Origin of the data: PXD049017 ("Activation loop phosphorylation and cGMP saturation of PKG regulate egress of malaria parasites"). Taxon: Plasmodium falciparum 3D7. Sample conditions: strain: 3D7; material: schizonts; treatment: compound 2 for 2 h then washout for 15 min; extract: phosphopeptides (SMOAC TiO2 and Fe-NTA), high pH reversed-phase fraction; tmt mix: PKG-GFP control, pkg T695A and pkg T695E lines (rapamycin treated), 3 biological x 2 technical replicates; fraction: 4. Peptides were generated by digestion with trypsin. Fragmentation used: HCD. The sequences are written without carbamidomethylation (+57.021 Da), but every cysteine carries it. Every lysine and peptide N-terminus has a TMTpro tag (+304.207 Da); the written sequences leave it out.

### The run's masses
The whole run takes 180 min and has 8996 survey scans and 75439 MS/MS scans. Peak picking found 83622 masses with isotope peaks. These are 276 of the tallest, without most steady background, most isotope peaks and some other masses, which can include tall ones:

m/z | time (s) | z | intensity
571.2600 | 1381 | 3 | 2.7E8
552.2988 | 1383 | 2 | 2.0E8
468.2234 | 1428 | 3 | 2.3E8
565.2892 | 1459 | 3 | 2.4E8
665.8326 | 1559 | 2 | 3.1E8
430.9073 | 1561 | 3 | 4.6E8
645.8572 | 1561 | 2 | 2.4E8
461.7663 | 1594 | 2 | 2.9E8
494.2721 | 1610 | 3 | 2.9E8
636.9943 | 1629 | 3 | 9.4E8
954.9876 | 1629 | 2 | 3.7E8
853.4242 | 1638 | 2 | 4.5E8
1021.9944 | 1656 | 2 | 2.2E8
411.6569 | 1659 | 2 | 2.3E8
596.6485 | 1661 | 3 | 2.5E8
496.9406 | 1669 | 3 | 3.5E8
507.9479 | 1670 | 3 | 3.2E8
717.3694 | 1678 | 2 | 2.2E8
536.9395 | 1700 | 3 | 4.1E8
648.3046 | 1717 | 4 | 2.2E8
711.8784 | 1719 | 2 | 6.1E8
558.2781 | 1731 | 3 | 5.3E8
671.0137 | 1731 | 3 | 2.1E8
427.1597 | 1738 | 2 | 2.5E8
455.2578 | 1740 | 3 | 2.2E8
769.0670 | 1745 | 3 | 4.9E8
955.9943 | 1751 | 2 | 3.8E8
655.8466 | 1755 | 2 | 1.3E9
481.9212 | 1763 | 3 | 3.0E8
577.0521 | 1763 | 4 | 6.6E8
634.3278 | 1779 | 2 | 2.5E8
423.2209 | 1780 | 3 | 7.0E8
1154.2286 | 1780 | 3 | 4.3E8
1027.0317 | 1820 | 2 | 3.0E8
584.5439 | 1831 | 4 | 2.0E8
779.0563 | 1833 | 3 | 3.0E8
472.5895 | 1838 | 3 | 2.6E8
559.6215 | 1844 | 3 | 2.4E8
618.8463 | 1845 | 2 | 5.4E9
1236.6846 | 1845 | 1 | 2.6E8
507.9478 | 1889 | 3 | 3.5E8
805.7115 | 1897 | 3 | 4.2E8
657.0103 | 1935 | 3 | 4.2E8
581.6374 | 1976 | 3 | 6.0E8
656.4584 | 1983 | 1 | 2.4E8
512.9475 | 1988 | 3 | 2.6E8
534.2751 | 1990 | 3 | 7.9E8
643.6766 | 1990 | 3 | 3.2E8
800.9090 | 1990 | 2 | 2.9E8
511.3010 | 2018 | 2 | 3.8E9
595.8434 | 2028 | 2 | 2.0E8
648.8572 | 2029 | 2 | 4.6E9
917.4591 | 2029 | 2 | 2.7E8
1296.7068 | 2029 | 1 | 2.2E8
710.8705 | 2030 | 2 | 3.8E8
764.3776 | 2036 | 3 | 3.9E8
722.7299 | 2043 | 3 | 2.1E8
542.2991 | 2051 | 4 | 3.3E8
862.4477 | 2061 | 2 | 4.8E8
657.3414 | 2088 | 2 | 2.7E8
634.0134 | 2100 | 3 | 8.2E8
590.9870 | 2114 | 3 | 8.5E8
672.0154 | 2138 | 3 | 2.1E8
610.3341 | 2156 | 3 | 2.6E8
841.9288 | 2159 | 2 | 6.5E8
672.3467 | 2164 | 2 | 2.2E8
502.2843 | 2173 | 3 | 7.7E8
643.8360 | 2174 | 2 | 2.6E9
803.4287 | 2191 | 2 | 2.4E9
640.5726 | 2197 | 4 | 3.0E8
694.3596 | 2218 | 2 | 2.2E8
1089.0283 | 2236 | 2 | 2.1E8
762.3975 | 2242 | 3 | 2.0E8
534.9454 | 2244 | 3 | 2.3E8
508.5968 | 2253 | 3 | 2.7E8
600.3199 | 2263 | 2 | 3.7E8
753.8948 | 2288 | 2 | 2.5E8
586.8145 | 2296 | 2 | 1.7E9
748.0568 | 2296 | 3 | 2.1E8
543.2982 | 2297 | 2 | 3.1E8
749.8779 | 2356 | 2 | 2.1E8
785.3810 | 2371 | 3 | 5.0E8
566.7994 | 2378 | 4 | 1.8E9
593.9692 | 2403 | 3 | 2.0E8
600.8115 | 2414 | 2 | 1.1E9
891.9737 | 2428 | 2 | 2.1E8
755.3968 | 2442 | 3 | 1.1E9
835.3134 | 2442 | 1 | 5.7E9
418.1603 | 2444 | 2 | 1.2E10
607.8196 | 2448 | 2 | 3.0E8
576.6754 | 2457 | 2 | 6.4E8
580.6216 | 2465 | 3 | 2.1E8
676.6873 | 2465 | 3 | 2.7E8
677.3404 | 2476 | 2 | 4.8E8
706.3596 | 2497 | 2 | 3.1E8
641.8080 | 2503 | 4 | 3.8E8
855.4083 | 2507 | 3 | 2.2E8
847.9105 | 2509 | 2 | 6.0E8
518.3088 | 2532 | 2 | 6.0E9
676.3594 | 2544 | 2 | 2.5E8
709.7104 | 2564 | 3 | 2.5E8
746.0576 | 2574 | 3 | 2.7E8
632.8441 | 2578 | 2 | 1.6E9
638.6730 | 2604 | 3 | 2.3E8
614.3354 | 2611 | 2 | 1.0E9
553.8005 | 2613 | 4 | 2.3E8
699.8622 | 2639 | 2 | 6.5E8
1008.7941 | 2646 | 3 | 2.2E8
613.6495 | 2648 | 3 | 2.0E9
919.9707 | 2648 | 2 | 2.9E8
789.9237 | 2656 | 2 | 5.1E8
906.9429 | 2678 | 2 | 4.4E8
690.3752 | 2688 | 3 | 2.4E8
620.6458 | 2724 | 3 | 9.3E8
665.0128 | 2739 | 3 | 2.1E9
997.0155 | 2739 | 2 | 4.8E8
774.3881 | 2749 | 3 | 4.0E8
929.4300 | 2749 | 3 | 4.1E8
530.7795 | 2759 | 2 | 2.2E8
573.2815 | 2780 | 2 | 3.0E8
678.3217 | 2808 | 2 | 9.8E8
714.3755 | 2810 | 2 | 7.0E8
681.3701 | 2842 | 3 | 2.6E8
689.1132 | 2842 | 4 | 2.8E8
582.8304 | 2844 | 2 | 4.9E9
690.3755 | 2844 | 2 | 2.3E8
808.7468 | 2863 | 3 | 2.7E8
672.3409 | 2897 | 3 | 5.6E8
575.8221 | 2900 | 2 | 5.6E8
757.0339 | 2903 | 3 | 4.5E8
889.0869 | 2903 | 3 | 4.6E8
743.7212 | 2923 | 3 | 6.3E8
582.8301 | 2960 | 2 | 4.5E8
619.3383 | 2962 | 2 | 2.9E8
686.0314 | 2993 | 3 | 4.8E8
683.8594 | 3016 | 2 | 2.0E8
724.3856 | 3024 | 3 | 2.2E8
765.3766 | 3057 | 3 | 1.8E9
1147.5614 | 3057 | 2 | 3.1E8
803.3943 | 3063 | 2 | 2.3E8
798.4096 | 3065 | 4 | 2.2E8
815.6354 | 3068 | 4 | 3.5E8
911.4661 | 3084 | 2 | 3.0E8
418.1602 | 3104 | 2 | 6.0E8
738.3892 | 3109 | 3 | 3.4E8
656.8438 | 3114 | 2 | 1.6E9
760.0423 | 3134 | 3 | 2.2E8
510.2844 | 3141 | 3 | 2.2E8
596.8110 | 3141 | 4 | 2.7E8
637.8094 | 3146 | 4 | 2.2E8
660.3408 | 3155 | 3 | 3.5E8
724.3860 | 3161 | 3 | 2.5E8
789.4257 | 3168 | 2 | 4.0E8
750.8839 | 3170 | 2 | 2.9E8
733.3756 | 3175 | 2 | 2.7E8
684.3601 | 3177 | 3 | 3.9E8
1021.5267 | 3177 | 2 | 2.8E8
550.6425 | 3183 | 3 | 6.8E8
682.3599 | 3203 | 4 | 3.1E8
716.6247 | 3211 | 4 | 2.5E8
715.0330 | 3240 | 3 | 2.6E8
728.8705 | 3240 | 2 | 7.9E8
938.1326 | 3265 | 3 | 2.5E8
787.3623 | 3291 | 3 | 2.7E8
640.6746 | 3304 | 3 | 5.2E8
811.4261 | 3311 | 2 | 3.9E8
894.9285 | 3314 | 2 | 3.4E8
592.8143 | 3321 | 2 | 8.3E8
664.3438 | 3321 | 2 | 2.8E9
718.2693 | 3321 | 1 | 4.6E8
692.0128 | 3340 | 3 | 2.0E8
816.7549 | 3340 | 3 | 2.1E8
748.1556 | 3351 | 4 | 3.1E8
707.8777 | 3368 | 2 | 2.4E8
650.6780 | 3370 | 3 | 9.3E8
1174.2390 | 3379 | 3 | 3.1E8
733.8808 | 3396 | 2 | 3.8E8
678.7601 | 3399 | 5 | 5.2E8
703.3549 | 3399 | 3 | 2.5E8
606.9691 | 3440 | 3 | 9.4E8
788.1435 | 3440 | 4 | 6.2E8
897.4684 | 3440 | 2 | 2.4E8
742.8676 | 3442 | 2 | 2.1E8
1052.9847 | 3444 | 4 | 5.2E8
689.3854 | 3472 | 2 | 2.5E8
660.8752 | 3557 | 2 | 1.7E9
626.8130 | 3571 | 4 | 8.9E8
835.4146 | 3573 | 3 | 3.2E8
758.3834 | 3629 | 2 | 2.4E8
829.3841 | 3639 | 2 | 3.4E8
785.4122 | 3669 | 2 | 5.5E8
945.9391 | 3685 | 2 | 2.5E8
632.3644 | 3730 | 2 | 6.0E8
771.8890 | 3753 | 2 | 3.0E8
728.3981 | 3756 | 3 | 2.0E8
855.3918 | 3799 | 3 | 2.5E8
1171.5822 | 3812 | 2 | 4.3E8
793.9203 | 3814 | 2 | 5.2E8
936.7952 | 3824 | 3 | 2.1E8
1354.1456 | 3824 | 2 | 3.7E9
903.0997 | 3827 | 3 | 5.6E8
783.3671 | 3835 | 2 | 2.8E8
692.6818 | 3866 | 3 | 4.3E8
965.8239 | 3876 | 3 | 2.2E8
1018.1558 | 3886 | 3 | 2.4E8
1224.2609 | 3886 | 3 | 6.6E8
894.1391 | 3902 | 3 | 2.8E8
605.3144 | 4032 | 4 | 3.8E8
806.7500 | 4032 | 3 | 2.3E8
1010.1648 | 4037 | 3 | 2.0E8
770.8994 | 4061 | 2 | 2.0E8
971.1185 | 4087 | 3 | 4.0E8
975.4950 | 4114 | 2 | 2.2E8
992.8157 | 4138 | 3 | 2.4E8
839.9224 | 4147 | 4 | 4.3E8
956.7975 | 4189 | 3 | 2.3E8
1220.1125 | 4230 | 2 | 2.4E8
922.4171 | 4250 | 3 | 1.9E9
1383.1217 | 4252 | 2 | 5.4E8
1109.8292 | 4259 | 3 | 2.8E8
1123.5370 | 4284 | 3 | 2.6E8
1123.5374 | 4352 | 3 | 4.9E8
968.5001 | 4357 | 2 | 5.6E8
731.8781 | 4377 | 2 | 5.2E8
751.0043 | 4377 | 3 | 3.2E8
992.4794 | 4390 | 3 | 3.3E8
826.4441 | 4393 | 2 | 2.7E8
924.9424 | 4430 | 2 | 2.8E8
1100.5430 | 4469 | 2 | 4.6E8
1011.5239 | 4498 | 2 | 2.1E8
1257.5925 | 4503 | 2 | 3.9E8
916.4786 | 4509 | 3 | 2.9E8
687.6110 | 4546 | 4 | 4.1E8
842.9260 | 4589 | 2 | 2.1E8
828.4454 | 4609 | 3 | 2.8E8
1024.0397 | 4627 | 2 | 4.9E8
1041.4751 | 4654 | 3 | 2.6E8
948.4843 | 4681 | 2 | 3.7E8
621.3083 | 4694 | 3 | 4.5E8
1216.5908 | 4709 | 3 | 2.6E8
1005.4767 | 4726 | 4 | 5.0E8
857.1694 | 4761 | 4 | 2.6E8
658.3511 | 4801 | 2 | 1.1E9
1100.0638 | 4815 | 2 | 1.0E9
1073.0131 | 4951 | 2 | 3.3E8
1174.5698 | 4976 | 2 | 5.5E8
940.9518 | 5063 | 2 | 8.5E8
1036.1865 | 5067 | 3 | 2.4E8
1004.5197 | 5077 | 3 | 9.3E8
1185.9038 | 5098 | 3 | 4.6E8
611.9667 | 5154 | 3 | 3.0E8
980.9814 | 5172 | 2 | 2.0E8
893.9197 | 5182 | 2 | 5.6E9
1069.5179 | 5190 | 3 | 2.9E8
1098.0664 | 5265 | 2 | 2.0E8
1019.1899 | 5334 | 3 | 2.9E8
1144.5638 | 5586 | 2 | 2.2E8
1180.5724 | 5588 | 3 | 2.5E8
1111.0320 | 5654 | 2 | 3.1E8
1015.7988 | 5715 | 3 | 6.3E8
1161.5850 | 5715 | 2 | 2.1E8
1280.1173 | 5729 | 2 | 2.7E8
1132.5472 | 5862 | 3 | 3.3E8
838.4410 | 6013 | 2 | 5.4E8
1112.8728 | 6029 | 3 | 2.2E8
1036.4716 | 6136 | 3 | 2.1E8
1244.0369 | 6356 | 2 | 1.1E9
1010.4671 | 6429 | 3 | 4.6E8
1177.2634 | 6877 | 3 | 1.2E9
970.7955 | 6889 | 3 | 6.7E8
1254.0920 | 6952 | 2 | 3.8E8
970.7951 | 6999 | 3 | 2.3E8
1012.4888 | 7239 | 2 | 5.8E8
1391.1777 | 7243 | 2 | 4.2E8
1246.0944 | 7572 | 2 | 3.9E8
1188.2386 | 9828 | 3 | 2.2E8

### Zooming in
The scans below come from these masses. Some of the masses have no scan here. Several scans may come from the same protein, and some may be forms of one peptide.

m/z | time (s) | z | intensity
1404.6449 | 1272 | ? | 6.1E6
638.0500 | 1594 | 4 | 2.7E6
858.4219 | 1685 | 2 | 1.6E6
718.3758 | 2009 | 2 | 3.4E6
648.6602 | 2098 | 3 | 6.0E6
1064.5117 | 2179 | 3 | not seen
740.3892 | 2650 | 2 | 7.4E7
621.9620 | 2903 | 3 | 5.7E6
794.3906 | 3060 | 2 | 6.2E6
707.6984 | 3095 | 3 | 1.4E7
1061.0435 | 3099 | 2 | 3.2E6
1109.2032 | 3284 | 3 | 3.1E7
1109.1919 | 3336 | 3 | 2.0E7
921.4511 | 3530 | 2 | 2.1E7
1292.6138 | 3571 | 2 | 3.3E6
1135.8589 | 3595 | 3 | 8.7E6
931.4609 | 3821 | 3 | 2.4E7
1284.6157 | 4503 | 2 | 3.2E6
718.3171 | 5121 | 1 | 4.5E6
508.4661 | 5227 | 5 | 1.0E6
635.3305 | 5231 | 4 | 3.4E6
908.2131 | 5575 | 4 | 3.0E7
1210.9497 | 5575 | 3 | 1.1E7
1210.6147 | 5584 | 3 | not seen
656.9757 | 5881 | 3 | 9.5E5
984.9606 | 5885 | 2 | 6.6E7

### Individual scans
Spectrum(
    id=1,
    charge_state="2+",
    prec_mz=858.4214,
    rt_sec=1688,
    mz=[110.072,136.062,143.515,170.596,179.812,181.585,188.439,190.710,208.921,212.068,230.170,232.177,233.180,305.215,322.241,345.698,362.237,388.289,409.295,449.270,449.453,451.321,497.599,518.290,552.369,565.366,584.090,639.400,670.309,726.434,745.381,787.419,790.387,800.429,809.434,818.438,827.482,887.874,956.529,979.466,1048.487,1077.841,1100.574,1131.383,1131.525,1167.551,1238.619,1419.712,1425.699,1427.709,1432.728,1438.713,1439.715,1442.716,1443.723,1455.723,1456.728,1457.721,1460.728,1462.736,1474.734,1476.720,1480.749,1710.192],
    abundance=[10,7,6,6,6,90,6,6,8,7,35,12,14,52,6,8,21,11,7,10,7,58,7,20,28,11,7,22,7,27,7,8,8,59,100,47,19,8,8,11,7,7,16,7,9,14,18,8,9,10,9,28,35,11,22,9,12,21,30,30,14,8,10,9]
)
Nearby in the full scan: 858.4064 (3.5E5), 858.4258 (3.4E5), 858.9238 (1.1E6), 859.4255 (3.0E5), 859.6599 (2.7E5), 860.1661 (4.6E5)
Candidate: GSS(+79.97)GSETSSTK - 0.95
Identified fragments: tag ion 305.215; b1 362.237; b2 449.270; y1 451.321; b3-H3PO4 518.290; y2 552.369; y3 639.400; y4 726.434; p-H3PO4^2+ 809.434; y5 827.482; y6 956.529; b8-H3PO4 979.466; y8 1100.574; b10-H3PO4 1167.551

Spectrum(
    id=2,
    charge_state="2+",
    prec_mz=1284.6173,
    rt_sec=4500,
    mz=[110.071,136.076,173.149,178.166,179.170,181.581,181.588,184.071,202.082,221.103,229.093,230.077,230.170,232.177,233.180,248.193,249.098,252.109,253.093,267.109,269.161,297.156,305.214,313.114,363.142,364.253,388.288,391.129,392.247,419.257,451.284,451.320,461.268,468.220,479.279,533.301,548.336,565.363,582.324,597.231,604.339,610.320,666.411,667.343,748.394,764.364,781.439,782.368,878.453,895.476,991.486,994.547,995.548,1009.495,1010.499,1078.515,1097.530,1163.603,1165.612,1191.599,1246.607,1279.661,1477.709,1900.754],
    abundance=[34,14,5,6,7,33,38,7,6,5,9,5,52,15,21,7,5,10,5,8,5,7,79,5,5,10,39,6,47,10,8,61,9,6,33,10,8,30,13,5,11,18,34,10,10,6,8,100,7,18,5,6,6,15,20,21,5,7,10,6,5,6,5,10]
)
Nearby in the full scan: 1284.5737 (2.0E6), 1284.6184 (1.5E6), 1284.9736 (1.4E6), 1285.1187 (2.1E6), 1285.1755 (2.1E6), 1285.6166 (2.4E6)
Candidate: SSMGDINS(+79.97)INGNVNDTNK - 0.99
Identified fragments: internal-ND-CO 202.082; internal-ND 230.077; tag ion 305.214; a1 364.253; internal-SMGD 391.129; b1 392.247; a2 451.284; y1 451.320; b2-H2O 461.268; b2 479.279; y2-NH3 548.336; y2 565.363; a3 582.324; b3 610.320; y3 666.411; b4 667.343; b5-H2O 764.364; y4 781.439; b5 782.368; y5-NH3 878.453; y5 895.476; b7-H2O 991.486; y6 994.547; y6 isotope 995.548; b7 1009.495; b8-H3PO4 1078.515; y8 1165.612; b9-H3PO4 1191.599; y9 1279.661

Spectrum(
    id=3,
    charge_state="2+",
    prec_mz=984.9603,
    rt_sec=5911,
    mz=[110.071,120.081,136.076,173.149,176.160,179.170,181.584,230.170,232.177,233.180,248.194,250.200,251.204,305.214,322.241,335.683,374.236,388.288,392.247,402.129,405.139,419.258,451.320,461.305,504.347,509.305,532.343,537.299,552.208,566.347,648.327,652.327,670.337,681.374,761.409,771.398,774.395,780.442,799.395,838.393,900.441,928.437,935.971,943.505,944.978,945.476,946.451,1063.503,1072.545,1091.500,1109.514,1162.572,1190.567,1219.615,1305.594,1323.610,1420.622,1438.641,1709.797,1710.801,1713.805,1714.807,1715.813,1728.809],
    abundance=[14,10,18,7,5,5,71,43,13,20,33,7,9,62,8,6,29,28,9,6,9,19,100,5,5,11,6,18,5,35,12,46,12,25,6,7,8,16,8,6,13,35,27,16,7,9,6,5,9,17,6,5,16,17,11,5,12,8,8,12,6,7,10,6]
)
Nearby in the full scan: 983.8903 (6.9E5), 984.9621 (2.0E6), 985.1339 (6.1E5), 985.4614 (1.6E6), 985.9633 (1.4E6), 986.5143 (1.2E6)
Candidate: S(+79.97)YDFEYVDDK - 0.99
Identified fragments: immonium F 120.081; immonium Y 136.076; tag ion 305.214; y1 451.320; b2-H3PO4 537.299; y2 566.347; b3-H3PO4 652.327; y3 681.374; y4 780.442; b4-H3PO4 799.395; b5-H3PO4 928.437; p-H3PO4^2+ 935.971; y5 943.505; y6 1072.545; b6-H3PO4 1091.500; b7-H3PO4 1190.567; y7 1219.615; b8-H3PO4 1305.594; b9-H3PO4 1420.622

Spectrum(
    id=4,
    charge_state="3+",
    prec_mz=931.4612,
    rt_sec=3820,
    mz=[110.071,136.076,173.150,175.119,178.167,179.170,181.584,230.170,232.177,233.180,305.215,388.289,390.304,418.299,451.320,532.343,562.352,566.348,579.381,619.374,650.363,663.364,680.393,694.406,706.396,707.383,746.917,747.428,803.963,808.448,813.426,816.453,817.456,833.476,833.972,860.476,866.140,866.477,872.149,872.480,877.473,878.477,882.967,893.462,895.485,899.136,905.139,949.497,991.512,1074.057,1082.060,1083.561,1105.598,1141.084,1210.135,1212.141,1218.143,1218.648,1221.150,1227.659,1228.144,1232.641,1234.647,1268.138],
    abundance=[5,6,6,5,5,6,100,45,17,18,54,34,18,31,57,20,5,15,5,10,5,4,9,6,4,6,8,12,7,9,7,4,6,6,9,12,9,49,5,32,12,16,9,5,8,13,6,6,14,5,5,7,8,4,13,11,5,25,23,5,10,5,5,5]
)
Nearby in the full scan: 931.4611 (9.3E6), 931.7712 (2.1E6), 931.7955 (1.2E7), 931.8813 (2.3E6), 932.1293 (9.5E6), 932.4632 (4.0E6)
Candidate: LNSQS(+79.97)DKEINS(+79.97)QNDK - 0.99
Identified fragments: tag ion 305.215; a1 390.304; b1 418.299; y1 451.320; b2 532.343; y2 566.348; b3 619.374; y3-NH3 663.364; y3 680.393; b8-H3PO4^2+ 746.917; b4 747.428; y4 808.448; b5-H3PO4 816.453; y9-H3PO4^2+ 833.476; y9-H3PO4^2+ isotope 833.972; b10-H3PO4^2+ 860.476; y5-H3PO4 877.473; y6-H3PO4 991.512

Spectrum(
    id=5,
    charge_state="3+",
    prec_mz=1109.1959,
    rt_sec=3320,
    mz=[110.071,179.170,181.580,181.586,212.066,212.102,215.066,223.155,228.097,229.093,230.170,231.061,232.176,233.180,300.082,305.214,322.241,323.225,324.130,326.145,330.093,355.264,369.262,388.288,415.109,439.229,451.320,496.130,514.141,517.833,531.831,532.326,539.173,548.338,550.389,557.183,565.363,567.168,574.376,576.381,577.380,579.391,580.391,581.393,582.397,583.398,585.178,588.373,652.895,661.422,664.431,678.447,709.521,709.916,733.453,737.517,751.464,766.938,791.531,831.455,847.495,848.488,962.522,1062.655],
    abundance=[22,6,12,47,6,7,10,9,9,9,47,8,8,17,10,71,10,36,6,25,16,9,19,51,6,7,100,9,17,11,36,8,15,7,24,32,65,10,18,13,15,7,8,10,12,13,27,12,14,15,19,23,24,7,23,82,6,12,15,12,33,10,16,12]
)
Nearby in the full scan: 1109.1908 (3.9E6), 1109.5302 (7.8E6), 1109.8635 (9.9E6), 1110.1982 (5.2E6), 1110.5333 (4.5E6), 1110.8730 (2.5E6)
Candidate: KPNNIENNEES(+79.97)NCDNNSVNK - 0.85; or KPNNIENNEESNCDNNS(+79.97)VNK - 0.15
Positional isomers that this scan does not fully resolve.
Identified fragments, assuming the first: tag ion 305.214; internal-PNN 326.145; b1^2+ 369.262; internal-PNNI 439.229; y1 451.320; b4^2+ 531.831; y2-NH3 548.338; y2 565.363; b5^2+ 588.373; b6^2+ 652.895; y3 664.431; a1 709.521; b7^2+ 709.916; y4-H2O 733.453; b1 737.517; y4 751.464; b8^2+ 766.938; b9^2+ 831.455; y5-H2O 847.495; y5-NH3 848.488; y6-NH3 962.522; b4 1062.655

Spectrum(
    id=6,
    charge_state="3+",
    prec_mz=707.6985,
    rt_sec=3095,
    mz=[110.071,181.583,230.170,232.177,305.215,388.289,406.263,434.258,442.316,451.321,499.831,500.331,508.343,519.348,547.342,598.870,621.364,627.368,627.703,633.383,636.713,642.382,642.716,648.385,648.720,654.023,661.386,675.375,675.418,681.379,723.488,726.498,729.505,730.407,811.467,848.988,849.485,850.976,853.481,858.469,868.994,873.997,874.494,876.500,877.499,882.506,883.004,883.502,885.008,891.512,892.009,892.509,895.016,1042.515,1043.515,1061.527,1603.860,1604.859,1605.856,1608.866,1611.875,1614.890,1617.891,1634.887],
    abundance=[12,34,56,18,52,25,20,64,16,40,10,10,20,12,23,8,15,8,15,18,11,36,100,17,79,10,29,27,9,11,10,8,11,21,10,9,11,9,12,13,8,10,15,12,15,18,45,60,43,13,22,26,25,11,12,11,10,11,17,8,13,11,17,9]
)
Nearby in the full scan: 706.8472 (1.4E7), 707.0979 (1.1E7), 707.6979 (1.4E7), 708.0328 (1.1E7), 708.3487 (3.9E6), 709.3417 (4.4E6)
Candidate: EINS(+79.97)QS(+79.97)DKK - 0.99
Identified fragments: tag ion 305.215; a1 406.263; b1 434.258; y2^2+ 442.316; y1 451.321; y3^2+ 499.831; y3^2+ isotope 500.331; a2 519.348; b2 547.342; b3 661.386; b4-H3PO4 730.407; b5-H3PO4 858.469

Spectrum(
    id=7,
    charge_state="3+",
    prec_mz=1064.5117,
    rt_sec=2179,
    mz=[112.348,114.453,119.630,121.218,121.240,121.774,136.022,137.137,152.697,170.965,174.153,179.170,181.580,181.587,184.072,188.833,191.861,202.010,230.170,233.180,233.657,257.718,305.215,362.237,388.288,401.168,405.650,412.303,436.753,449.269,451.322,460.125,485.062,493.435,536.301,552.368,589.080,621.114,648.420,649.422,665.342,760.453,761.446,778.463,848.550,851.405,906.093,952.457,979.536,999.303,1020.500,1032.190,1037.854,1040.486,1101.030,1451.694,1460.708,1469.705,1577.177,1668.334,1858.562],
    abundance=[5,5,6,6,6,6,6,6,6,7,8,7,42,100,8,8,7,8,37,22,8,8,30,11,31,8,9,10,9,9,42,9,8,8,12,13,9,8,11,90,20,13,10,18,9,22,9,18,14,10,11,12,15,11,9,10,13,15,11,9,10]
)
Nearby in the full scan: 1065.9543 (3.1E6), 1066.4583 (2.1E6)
Candidate: GSSEGETSSNKES(+79.97)NESNEPTK selected as M+1 - 0.35; or GSSEGETS(+79.97)SNKESNESNEPTK selected as M+1 - 0.30; or GSSEGETSS(+79.97)NKESNESNEPTK selected as M+1 - 0.30
Positional isomers that this scan does not fully resolve.
Identified fragments, assuming the first: tag ion 305.215; b1 362.237; b2 449.269; y1 451.322; b3 536.301; y2 552.368; y3 649.422; b4 665.342; y4-H2O 760.453; y4-NH3 761.446; y4 778.463; b6 851.405; b7 952.457; y6 979.536; b16-H3PO4^2+ 1101.030

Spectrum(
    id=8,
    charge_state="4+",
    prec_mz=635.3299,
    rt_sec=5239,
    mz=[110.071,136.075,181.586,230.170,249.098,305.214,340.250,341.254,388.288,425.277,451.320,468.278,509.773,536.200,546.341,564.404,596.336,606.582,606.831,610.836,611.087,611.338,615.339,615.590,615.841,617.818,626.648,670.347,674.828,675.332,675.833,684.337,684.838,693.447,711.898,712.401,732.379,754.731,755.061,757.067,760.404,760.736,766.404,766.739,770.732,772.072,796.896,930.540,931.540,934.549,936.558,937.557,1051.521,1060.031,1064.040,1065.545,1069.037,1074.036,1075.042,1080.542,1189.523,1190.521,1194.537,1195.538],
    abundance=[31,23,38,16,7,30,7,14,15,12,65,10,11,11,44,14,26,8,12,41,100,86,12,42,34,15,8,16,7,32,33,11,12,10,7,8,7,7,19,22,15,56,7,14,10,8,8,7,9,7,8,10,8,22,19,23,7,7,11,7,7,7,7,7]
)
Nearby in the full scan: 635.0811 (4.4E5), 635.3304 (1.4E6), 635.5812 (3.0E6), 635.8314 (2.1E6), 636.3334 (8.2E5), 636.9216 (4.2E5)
Candidate: YQHERFS(+79.97)DIEREIK - 0.99
Identified fragments: immonium H 110.071; immonium Y 136.075; tag ion 305.214; y4^2+ 425.277; y1 451.320; b1 468.278; b5^2+ 509.773; y6^2+ 546.341; y2 564.404; b2 596.336; p-H3PO4^4+ 610.836; p-H3PO4^4+ isotope 611.087; p-H3PO4^4+ 2nd isotope 611.338; b7-H3PO4^2+ 617.818; b8-H3PO4^2+ 675.332; b8-H3PO4^2+ isotope 675.833; y3 693.447; y9-H3PO4^2+ 711.898; y9-H3PO4^2+ isotope 712.401

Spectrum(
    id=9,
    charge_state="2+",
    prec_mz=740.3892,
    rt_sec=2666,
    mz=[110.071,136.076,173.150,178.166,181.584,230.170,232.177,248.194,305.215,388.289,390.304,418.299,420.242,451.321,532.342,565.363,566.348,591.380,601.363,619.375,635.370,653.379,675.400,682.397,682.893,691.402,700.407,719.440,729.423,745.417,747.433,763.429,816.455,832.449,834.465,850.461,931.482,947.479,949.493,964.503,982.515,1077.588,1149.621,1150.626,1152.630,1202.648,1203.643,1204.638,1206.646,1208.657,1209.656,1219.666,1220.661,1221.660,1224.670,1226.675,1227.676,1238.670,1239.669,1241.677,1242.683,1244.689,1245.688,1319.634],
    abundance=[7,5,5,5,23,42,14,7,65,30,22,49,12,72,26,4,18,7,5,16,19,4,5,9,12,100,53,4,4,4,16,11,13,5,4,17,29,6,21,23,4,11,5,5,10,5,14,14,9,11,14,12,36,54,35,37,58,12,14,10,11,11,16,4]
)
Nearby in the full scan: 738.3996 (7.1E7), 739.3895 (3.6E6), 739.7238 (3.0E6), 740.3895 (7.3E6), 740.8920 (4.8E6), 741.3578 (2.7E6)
Candidate: LNSQS(+79.97)DK - 0.50; or INSQS(+79.97)DK - 0.50
These differ only by I and L, which have the same mass.
Identified fragments, assuming the first: tag ion 305.215; a1 390.304; b1 418.299; y1 451.321; b2 532.342; y2 566.348; a3 591.380; b3-H2O 601.363; b3 619.375; y3-H3PO4 635.370; p-H3PO4^2+ 691.402; a4 719.440; b4-H2O 729.423; b4 747.433; y4-H3PO4 763.429; b5-H3PO4 816.455; y5-H3PO4 850.461; b6-H3PO4 931.482; y6-H3PO4 964.503

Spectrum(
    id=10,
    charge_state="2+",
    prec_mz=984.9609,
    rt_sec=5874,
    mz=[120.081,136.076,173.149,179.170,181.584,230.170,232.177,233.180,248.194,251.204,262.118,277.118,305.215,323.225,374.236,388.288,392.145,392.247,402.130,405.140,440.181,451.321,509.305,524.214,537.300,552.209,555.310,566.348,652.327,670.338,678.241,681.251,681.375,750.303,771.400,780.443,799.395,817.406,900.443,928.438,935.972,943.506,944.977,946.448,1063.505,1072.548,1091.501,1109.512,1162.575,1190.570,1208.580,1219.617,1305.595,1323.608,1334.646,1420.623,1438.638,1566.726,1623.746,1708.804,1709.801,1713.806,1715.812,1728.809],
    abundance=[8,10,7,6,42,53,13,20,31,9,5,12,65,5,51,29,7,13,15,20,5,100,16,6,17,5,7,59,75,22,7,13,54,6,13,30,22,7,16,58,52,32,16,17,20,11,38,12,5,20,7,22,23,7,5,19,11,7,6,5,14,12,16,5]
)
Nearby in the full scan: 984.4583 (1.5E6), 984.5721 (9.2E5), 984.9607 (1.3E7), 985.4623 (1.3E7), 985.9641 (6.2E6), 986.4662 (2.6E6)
Same precursor as scan 3. Shared peaks include scan 3's y1, y2, y3, y4, y5, y6 and y7.
Candidate: S(+79.97)YDFEYVDDK - 0.99
Identified fragments: immonium F 120.081; immonium Y 136.076; internal-FE 277.118; tag ion 305.215; internal-DFE 392.145; internal-FEY 440.181; y1 451.321; b2-H3PO4 537.300; y2 566.348; b3-H3PO4 652.327; y3 681.375; b3 750.303; y4 780.443; b4-H3PO4 799.395; b5-H3PO4 928.438; p-H3PO4^2+ 935.972; y5 943.506; y6 1072.548; b6-H3PO4 1091.501; b7-H3PO4 1190.570; y7 1219.617; b8-H3PO4 1305.595; y8 1334.646; b9-H3PO4 1420.623

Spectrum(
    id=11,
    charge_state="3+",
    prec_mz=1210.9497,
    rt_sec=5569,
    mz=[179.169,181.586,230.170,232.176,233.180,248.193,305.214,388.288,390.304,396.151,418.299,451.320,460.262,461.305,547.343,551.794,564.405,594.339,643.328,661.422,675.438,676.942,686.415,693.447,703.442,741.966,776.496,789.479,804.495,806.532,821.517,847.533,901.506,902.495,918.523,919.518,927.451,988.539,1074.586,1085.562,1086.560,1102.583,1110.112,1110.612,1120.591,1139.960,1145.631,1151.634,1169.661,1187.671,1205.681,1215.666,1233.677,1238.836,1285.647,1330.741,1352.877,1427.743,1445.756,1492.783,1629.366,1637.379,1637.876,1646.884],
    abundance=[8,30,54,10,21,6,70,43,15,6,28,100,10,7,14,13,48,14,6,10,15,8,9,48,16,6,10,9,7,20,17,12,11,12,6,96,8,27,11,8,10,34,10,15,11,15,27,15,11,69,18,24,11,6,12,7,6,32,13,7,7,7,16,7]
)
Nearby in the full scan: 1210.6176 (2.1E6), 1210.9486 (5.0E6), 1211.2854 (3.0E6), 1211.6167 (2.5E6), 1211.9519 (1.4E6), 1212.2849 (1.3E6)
Candidate: IERTDS(+79.97)NIPDS(+79.97)NENVENKIEIK selected as M+1 - 0.98
Identified fragments: tag ion 305.214; a1 390.304; b1 418.299; y1 451.320; b5^2+ 460.262; b2 547.343; b7-H3PO4^2+ 551.794; y2 564.405; y3-H2O 675.438; y6^2+ 676.942; b3-NH3 686.415; y3 693.447; b3 703.442; a4 776.496; internal-ENKI 789.479; b4 804.495; y4 806.532; b5-H2O 901.506; b5-NH3 902.495; b5 919.518; b6-H3PO4 988.539; b7-H3PO4 1102.583; y14-H3PO4^2+ 1110.112; y14-H3PO4^2+ isotope 1110.612; y5 1238.836; y6 1352.877; b10-H3PO4 1427.743

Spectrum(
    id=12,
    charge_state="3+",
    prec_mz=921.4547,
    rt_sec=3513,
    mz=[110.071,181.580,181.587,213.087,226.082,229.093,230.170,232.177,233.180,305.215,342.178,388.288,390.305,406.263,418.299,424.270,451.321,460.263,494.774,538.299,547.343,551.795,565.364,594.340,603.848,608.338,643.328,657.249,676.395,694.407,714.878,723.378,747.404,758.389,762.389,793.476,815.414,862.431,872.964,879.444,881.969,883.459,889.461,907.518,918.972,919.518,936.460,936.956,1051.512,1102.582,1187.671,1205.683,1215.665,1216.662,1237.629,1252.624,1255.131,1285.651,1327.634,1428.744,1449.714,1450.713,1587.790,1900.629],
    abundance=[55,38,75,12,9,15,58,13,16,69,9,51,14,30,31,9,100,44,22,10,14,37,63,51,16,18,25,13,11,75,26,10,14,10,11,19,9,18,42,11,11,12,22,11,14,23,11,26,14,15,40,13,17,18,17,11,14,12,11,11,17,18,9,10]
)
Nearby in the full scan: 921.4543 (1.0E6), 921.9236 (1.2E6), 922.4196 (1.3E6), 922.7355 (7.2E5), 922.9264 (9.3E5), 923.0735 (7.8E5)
Candidate: IERTDS(+79.97)NIPDSNENVENK - 0.99
Identified fragments: tag ion 305.215; a1 390.305; b1 418.299; y1 451.321; b5^2+ 460.263; b6-H3PO4^2+ 494.774; b2 547.343; b7-H3PO4^2+ 551.795; y2 565.364; b8-H3PO4^2+ 608.338; internal-PDSNEN 657.249; y3-H2O 676.395; y3 694.407; y4 793.476; b13-H3PO4^2+ 879.444; y5 907.518; b5 919.518; b14-H3PO4^2+ 936.460; b7-H3PO4 1102.582; b8-H3PO4 1215.665; b8-H3PO4 isotope 1216.662; y8 1237.629; y10 1449.714; y10 isotope 1450.713

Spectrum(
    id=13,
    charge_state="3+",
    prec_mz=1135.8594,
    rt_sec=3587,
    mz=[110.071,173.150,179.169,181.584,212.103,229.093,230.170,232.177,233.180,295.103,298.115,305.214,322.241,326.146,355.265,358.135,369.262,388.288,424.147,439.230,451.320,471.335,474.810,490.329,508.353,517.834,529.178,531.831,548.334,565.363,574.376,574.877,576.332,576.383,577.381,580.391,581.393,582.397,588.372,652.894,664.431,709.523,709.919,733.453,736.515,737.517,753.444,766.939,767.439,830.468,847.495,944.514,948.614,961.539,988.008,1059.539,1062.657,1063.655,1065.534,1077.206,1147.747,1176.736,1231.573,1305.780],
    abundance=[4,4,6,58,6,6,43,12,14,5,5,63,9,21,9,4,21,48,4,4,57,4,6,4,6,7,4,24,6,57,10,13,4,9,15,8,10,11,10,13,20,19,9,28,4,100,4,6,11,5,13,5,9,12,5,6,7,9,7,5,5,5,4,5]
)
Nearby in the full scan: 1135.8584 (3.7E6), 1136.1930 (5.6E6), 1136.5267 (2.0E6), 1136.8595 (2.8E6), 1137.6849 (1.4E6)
Relative to scan 5, this peptide measures about 79.99 Da heavier. Shared peaks include that scan's b4^2+, b5^2+, b6^2+, b7^2+, b8^2+, y1, y2 and y3.
Candidate: KPNNIENNEES(+79.97)NCDNNS(+79.97)VNK - 0.99
Identified fragments: internal-PN 212.103; internal-NN 229.093; tag ion 305.214; internal-PNN 326.146; internal-ENN 358.135; b1^2+ 369.262; internal-PNNI 439.230; y1 451.320; b3^2+ 474.810; b4^2+ 531.831; y2-NH3 548.334; y2 565.363; b5^2+ 588.372; b6^2+ 652.894; y3 664.431; a1 709.523; b7^2+ 709.919; y4-H3PO4 733.453; b1 737.517; b8^2+ 766.939; y5-H3PO4 847.495; b3 948.614; y6-H3PO4 961.539; b4 1062.657

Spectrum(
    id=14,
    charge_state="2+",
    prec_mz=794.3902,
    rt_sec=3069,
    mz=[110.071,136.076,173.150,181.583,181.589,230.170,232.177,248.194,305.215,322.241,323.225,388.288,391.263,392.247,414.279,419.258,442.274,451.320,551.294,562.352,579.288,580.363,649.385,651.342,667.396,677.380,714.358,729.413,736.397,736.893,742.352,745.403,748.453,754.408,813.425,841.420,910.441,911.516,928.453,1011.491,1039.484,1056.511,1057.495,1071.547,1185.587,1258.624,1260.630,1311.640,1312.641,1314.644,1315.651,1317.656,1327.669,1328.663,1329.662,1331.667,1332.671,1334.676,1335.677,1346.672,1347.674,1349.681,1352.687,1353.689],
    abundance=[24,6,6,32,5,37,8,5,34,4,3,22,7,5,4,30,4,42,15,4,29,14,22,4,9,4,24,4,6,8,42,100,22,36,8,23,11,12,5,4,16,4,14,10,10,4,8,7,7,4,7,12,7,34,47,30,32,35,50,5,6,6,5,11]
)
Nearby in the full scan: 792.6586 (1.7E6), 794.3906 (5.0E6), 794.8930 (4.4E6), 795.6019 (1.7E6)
Candidate: NCYVS(+79.97)EK - 0.99
Identified fragments: immonium Y 136.076; tag ion 305.215; a1 391.263; b1 419.258; y1 451.320; a2 551.294; y2-H2O 562.352; b2 579.288; y2 580.363; y3-H3PO4 649.385; a3 714.358; b3 742.352; p-H3PO4^2+ 745.403; y4-H3PO4 748.453; a4 813.425; b4 841.420; b5-H3PO4 910.441; y5-H3PO4 911.516; b6-H3PO4 1039.484; y6-H3PO4 1071.547

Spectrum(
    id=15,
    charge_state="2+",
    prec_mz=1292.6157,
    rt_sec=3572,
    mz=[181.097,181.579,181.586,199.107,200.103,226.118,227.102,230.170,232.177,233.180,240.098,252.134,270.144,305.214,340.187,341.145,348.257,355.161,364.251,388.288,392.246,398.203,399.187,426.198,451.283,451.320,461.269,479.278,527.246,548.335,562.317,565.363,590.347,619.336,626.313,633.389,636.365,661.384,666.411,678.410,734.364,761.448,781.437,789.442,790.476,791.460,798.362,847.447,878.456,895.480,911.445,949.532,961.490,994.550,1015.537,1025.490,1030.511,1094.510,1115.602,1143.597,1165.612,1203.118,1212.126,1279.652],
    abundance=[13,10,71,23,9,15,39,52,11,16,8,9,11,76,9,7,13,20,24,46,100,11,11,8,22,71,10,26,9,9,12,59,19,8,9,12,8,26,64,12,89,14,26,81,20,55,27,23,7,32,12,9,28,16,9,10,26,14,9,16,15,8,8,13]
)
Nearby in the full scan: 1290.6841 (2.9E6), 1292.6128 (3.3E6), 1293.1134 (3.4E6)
Against scan 2, this peptide measures about 16.00 Da heavier. Shared peaks include scan 2's y1, y2, y3, y4, y5, y6, y8 and y9. Moved by the same mass: that scan's b3 to 626.313, b5 to 798.362, b7 to 1025.490.
Candidate: SSM(+15.99)GDINS(+79.97)INGNVNDTNK - 0.99
Identified fragments: tag ion 305.214; a1 364.251; b1 392.246; a2 451.283; y1 451.320; b2-H2O 461.269; b2 479.278; y2-NH3 548.335; b3-CH4SO 562.317; y2 565.363; b4-CH4SO 619.336; b3 626.313; y3 666.411; b5-CH4SO 734.364; y4 781.437; b5 798.362; b6-CH4SO 847.447; y5-NH3 878.456; y5 895.480; b6 911.445; b7-CH4SO 961.490; y6 994.550; b7 1025.490; b8-H3PO4 1094.510; y8 1165.612; y9 1279.652

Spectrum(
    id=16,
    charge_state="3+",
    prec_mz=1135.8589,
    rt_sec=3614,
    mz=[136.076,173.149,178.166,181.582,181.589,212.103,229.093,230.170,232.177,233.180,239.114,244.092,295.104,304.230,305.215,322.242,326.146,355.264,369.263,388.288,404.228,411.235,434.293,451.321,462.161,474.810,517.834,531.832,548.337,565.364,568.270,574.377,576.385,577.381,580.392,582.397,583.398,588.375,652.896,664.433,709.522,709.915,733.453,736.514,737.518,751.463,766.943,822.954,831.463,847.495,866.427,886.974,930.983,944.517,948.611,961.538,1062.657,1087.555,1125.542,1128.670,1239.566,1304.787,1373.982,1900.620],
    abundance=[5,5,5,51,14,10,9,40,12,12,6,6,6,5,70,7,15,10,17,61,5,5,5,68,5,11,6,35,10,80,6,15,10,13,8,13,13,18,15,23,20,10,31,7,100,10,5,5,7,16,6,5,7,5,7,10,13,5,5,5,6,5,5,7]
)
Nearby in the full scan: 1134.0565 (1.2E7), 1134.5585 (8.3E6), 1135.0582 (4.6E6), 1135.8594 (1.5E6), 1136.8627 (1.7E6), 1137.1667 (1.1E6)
The same precursor as scan 13 and at about the same time. Shared peaks include scan 13's b4^2+, b5^2+, b6^2+, b7^2+, b8^2+, y1, y2 and y3.
Candidate: KPNNIENNEES(+79.97)NCDNNS(+79.97)VNK - 0.99
Identified fragments: internal-PN 212.103; internal-NN 229.093; internal-EN 244.092; tag ion 305.215; internal-PNN 326.146; b1^2+ 369.263; y1-NH3 434.293; y1 451.321; b3^2+ 474.810; b4^2+ 531.832; y2-NH3 548.337; y2 565.364; internal-PNNIE 568.270; b5^2+ 588.375; b6^2+ 652.896; y3 664.433; a1 709.522; b7^2+ 709.915; y4-H3PO4 733.453; b1 737.518; b8^2+ 766.943; b9-NH3^2+ 822.954; b9^2+ 831.463; y5-H3PO4 847.495; b10-H2O^2+ 886.974; b3 948.611; y6-H3PO4 961.538; b4 1062.657; b6 1304.787

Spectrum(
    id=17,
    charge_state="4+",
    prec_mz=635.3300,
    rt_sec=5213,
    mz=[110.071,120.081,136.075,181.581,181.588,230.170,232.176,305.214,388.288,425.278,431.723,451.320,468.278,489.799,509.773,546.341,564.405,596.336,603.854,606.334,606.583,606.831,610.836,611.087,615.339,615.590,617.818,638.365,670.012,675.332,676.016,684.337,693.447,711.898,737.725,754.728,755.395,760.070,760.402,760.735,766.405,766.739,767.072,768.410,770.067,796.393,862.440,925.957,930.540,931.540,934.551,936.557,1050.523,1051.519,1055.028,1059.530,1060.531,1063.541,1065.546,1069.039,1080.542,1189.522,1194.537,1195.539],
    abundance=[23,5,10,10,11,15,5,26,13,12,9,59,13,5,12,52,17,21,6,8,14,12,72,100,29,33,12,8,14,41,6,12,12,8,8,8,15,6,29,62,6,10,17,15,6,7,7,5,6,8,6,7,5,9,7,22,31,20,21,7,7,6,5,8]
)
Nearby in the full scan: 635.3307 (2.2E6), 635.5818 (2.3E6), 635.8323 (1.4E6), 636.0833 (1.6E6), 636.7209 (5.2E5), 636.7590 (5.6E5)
The same precursor as scan 8 and at about the same time. Shared peaks include that scan's b1, b2, b5^2+, y1, y2, y3, y4^2+ and y6^2+.
Candidate: YQHERFS(+79.97)DIEREIK - 0.99
Identified fragments: immonium H 110.071; immonium F 120.081; immonium Y 136.075; tag ion 305.214; y4^2+ 425.278; b4^2+ 431.723; y1 451.320; b1 468.278; y5^2+ 489.799; b5^2+ 509.773; y6^2+ 546.341; y2 564.405; b2 596.336; y7^2+ 603.854; p-H3PO4^4+ 610.836; p-H3PO4^4+ isotope 611.087; b7-H3PO4^2+ 617.818; y8-H3PO4^2+ 638.365; b8-H3PO4^2+ 675.332; y3 693.447; y9-H3PO4^2+ 711.898; b10-H3PO4^2+ 796.393; b4 862.440

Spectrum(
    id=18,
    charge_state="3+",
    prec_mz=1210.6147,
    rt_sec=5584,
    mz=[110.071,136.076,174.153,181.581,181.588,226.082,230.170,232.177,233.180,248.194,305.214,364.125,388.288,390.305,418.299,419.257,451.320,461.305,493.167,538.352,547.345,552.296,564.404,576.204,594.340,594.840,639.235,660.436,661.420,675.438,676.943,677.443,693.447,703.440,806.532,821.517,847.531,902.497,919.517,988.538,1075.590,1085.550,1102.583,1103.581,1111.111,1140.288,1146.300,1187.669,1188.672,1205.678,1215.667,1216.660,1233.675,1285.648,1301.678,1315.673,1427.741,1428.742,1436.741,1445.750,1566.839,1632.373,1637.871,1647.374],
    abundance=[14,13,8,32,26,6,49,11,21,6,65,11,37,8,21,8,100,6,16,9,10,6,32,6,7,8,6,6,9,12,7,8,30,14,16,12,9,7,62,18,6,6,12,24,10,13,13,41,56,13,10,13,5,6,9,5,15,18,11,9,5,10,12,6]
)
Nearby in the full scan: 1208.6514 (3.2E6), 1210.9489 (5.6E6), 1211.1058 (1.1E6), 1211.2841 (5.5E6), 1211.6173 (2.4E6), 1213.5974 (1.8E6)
Against scan 12, this peptide measures about 867.48 Da heavier. Shared peaks include that scan's b1, b2, b5 and y1.
Candidate: IERTDS(+79.97)NIPDS(+79.97)NENVENKIEIK - 0.99
Identified fragments: tag ion 305.214; a1 390.305; b1 418.299; y1 451.320; internal-IPDS(+79.97) 493.167; b2 547.345; y2 564.404; internal-NKI 660.436; y3-H2O 675.438; y6^2+ 676.943; y6^2+ isotope 677.443; y3 693.447; b3 703.440; y4 806.532; b5-NH3 902.497; b5 919.517; b6-H3PO4 988.538; b7-H3PO4 1102.583; b8-H3PO4 1215.667; b10-H3PO4 1427.741; b10-H3PO4 isotope 1428.742

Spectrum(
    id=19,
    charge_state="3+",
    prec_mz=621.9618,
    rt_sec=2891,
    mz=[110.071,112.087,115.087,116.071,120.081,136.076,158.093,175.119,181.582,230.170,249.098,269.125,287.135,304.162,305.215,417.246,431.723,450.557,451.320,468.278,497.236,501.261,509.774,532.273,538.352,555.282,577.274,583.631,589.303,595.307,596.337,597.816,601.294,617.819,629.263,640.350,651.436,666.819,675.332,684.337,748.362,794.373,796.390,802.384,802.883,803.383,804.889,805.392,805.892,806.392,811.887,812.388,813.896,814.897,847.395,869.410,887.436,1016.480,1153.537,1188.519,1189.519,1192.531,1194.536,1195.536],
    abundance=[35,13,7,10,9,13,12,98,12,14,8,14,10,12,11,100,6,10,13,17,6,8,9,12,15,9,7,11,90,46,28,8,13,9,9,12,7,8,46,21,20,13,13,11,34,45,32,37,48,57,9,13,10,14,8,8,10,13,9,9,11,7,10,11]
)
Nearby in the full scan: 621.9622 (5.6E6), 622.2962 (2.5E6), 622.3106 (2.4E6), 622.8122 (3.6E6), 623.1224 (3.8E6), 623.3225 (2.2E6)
Compared with scan 8, the neutral mass is about 674.43 Da lighter. Shared peaks include that scan's b1, b2 and b5^2+.
Candidate: YQHERFS(+79.97)DIER - 0.99
Identified fragments: immonium H 110.071; immonium R-NH3 112.087; immonium F 120.081; immonium Y 136.076; y1-NH3 158.093; y1 175.119; y2-NH3 287.135; y2 304.162; tag ion 305.215; y3 417.246; b4^2+ 431.723; b1 468.278; b5-NH3^2+ 501.261; b5^2+ 509.774; y4 532.273; p-H3PO4^3+ 589.303; b2 596.337; y5-H3PO4 601.294; b7-H3PO4^2+ 617.819; b8-H3PO4^2+ 675.332; y6-H3PO4 748.362; b10-H3PO4^2+ 796.390

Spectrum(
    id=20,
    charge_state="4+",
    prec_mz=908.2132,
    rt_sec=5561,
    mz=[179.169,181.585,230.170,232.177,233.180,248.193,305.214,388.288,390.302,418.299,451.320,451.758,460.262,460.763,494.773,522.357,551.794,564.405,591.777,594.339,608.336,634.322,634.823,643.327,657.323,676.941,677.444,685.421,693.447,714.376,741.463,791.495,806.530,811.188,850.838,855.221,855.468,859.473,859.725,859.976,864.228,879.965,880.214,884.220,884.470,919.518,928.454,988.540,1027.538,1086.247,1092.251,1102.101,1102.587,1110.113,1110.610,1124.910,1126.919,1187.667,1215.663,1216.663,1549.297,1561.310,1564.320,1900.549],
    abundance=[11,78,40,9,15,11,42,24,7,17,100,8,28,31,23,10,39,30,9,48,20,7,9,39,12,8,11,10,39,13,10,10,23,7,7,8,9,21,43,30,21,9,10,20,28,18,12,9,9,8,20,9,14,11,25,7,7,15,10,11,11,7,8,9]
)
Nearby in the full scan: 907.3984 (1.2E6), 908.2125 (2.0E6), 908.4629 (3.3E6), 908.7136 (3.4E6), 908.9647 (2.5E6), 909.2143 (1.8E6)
Same neutral mass as scan 18, in a different charge state and at about the same time. The peaks in common include that scan's b1, b5, y1, y2, y3, y4 and y6^2+.
Candidate: IERTDS(+79.97)NIPDS(+79.97)NENVENKIEIK - 0.99
Identified fragments: tag ion 305.214; a1 390.302; b1 418.299; y1 451.320; b5^2+ 460.262; b5^2+ isotope 460.763; b6-H3PO4^2+ 494.773; b7-H3PO4^2+ 551.794; y2 564.405; b7-H2O^2+ 591.777; b8-H3PO4^2+ 608.336; b8^2+ 657.323; y6^2+ 676.941; y6^2+ isotope 677.444; y3 693.447; b10-H3PO4^2+ 714.376; y7^2+ 741.463; y4 806.530; b5 919.518; b6-H3PO4 988.540; b7-H3PO4 1102.587; y14-H3PO4^2+ 1110.113; y14-H3PO4^2+ isotope 1110.610

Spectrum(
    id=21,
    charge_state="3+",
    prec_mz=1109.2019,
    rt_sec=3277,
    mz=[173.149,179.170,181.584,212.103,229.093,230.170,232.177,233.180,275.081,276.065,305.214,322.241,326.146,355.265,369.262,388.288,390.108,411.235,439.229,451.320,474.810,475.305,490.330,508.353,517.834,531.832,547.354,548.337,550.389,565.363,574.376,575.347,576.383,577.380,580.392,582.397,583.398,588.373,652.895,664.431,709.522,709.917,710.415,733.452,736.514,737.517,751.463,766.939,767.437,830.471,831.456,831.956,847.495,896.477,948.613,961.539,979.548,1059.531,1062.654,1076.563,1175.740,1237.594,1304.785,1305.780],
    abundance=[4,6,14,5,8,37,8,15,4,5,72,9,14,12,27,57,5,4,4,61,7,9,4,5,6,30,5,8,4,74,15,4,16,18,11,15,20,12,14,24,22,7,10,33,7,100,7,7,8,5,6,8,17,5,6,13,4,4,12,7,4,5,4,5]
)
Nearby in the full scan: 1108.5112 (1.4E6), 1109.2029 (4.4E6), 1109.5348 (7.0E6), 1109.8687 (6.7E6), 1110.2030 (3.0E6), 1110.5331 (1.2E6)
The same precursor as scan 5. A modification may sit on another residue here, which would move the fragments between the two sites. Recurring here: scan 5's b5^2+, b6^2+, b7^2+, b8^2+, b9^2+, y1, y2 and y3.
Candidate: KPNNIENNEESNCDNNS(+79.97)VNK - 0.98
Identified fragments: internal-PN 212.103; internal-NN 229.093; internal-NC 275.081; internal-CD 276.065; tag ion 305.214; internal-PNN 326.146; b1^2+ 369.262; internal-NCD 390.108; internal-PNNI 439.229; y1 451.320; b3^2+ 474.810; b4^2+ 531.832; y2-H2O 547.354; y2-NH3 548.337; y2 565.363; b5^2+ 588.373; b6^2+ 652.895; y3 664.431; a1 709.522; b7^2+ 709.917; b7^2+ isotope 710.415; y4-H3PO4 733.452; b1 737.517; b8^2+ 766.939; b8^2+ isotope 767.437; b9^2+ 831.456; b9^2+ isotope 831.956; y5-H3PO4 847.495; b3 948.613; y6-H3PO4 961.539; b4 1062.654; b5 1175.740; b6 1304.785; b6 isotope 1305.780

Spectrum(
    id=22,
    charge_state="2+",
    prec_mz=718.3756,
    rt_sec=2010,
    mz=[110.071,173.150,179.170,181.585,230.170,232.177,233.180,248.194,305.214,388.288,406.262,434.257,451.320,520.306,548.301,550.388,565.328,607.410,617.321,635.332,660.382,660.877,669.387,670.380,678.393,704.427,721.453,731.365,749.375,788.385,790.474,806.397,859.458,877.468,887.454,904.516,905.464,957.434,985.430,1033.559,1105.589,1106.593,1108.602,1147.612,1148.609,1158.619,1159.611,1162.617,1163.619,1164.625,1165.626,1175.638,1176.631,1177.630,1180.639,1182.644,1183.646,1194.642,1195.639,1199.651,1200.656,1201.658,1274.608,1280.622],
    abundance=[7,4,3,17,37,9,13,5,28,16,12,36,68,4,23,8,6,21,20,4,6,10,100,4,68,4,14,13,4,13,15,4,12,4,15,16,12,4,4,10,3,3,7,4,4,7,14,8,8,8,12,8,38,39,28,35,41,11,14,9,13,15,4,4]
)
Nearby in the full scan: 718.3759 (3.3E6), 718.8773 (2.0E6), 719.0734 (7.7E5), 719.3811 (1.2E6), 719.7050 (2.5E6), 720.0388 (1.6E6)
Candidate: ENS(+79.97)NGVK - 0.99
Identified fragments: tag ion 305.214; a1 406.262; b1 434.257; y1 451.320; a2 520.306; b2 548.301; y2 550.388; y3 607.410; b3-H3PO4 617.321; p-H3PO4^2+ 669.387; y4-NH3 704.427; y4 721.453; b4-H3PO4 731.365; b5-H3PO4 788.385; y5-H3PO4 790.474; b6-H3PO4 887.454; y6-H3PO4 904.516; a6 957.434; b6 985.430

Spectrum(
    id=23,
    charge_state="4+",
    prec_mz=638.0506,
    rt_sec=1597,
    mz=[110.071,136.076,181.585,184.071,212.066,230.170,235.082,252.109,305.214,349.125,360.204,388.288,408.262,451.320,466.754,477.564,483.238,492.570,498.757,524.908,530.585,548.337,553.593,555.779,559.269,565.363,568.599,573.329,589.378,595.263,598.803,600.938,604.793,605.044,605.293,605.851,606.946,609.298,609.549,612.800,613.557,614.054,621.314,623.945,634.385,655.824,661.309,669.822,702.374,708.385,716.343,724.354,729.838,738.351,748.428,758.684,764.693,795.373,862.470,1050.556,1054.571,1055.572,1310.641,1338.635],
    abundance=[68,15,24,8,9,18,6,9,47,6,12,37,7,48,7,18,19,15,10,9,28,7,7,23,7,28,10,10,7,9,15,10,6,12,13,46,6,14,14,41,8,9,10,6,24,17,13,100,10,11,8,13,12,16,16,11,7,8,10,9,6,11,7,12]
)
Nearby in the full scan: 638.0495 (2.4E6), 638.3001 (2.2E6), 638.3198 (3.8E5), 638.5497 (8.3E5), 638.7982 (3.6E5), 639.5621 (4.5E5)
Candidate: REEYNNNNHNNNS(+79.97)NK - 0.99
Identified fragments: immonium H 110.071; immonium Y 136.076; internal-NH 252.109; tag ion 305.214; b3^2+ 360.204; y1 451.320; b9^3+ 492.570; b5^2+ 498.757; b10^3+ 530.585; y2-NH3 548.337; b6^2+ 555.779; y2 565.363; b11^3+ 568.599; b2-NH3 573.329; b7^2+ 612.800; p-H3PO4^4+ 613.557; y3-H3PO4 634.385; b8-NH3^2+ 661.309; b8^2+ 669.822; b3-NH3 702.374; b9-NH3^2+ 729.838; b9^2+ 738.351; y4-H3PO4 748.428; b10^2+ 795.373; y5-H3PO4 862.470; a8 1310.641; b8 1338.635

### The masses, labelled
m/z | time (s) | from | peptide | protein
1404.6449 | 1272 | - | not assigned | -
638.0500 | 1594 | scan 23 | REEYNNNNHNNNS(+79.97)NK | Uncharacterized protein (Q8IJR3)
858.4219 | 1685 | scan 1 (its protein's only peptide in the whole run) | GSS(+79.97)GSETSSTK | EMP1-trafficking protein (Q8IK15) (rests on one peptide)
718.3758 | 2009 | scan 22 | ENS(+79.97)NGVK | Uncharacterized protein (Q8IJR3)
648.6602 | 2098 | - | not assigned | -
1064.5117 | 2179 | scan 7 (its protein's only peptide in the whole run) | GSSEGETSSNKES(+79.97)NESNEPTK selected as M+1 (site uncertain) | EMP1-trafficking protein (Q8IK15) (rests on one peptide)
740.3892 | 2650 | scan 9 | LNSQS(+79.97)DK (I or L uncertain) | Pre-mRNA splicing factor, putative (Q8I1Z8)
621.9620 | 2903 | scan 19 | YQHERFS(+79.97)DIER | Pre-mRNA splicing factor, putative (Q8I1Z8)
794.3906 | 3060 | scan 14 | NCYVS(+79.97)EK | Uncharacterized protein (Q8IJR3)
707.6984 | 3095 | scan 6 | EINS(+79.97)QS(+79.97)DKK | Pre-mRNA splicing factor, putative (Q8I1Z8)
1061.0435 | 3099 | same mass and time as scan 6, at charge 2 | EINS(+79.97)QS(+79.97)DKK | Pre-mRNA splicing factor, putative (Q8I1Z8)
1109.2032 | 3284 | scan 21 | KPNNIENNEESNCDNNS(+79.97)VNK | Uncharacterized protein (Q8IJR3)
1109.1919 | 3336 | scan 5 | KPNNIENNEES(+79.97)NCDNNSVNK (site uncertain) | Uncharacterized protein (Q8IJR3)
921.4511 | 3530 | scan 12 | IERTDS(+79.97)NIPDSNENVENK | Uncharacterized protein (Q8IJR3)
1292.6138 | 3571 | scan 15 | SSM(+15.99)GDINS(+79.97)INGNVNDTNK | Uncharacterized protein (Q8IJR3)
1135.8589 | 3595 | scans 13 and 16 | KPNNIENNEES(+79.97)NCDNNS(+79.97)VNK | Uncharacterized protein (Q8IJR3)
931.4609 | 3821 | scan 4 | LNSQS(+79.97)DKEINS(+79.97)QNDK | Pre-mRNA splicing factor, putative (Q8I1Z8)
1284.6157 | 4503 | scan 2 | SSMGDINS(+79.97)INGNVNDTNK | Uncharacterized protein (Q8IJR3)
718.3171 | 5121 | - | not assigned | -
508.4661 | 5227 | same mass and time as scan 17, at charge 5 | YQHERFS(+79.97)DIEREIK | Pre-mRNA splicing factor, putative (Q8I1Z8)
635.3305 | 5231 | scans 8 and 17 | YQHERFS(+79.97)DIEREIK | Pre-mRNA splicing factor, putative (Q8I1Z8)
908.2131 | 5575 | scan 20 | IERTDS(+79.97)NIPDS(+79.97)NENVENKIEIK | Uncharacterized protein (Q8IJR3)
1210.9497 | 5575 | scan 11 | IERTDS(+79.97)NIPDS(+79.97)NENVENKIEIK selected as M+1 | Uncharacterized protein (Q8IJR3)
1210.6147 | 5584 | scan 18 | IERTDS(+79.97)NIPDS(+79.97)NENVENKIEIK | Uncharacterized protein (Q8IJR3)
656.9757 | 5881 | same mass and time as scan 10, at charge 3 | S(+79.97)YDFEYVDDK | Uncharacterized protein (Q8IJR3)
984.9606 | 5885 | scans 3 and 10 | S(+79.97)YDFEYVDDK | Uncharacterized protein (Q8IJR3)

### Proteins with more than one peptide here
- Scans 1 and 7: 2 peptides of EMP1-trafficking protein (PF3D7_1002100, Q8IK15). These scans cover residues 290-300 and 398-418 of its 631 residues.
- Scans 2, 3, 5, 10, 11, 12, 13, 14, 15, 16, 18, 20, 21, 22 and 23: 8 peptides of Uncharacterized protein (PF3D7_1013200, Q8IJR3). These scans cover residues 27-36, 52-69, 77-98, 106-112, 243-257 and 305-331 of its 1064 residues.
- Scans 4, 6, 8, 9, 17 and 19: 5 peptides of Pre-mRNA splicing factor, putative (PF3D7_0403200, Q8I1Z8). These scans cover residues 243-256, 496-504 and 521-535 of its 560 residues.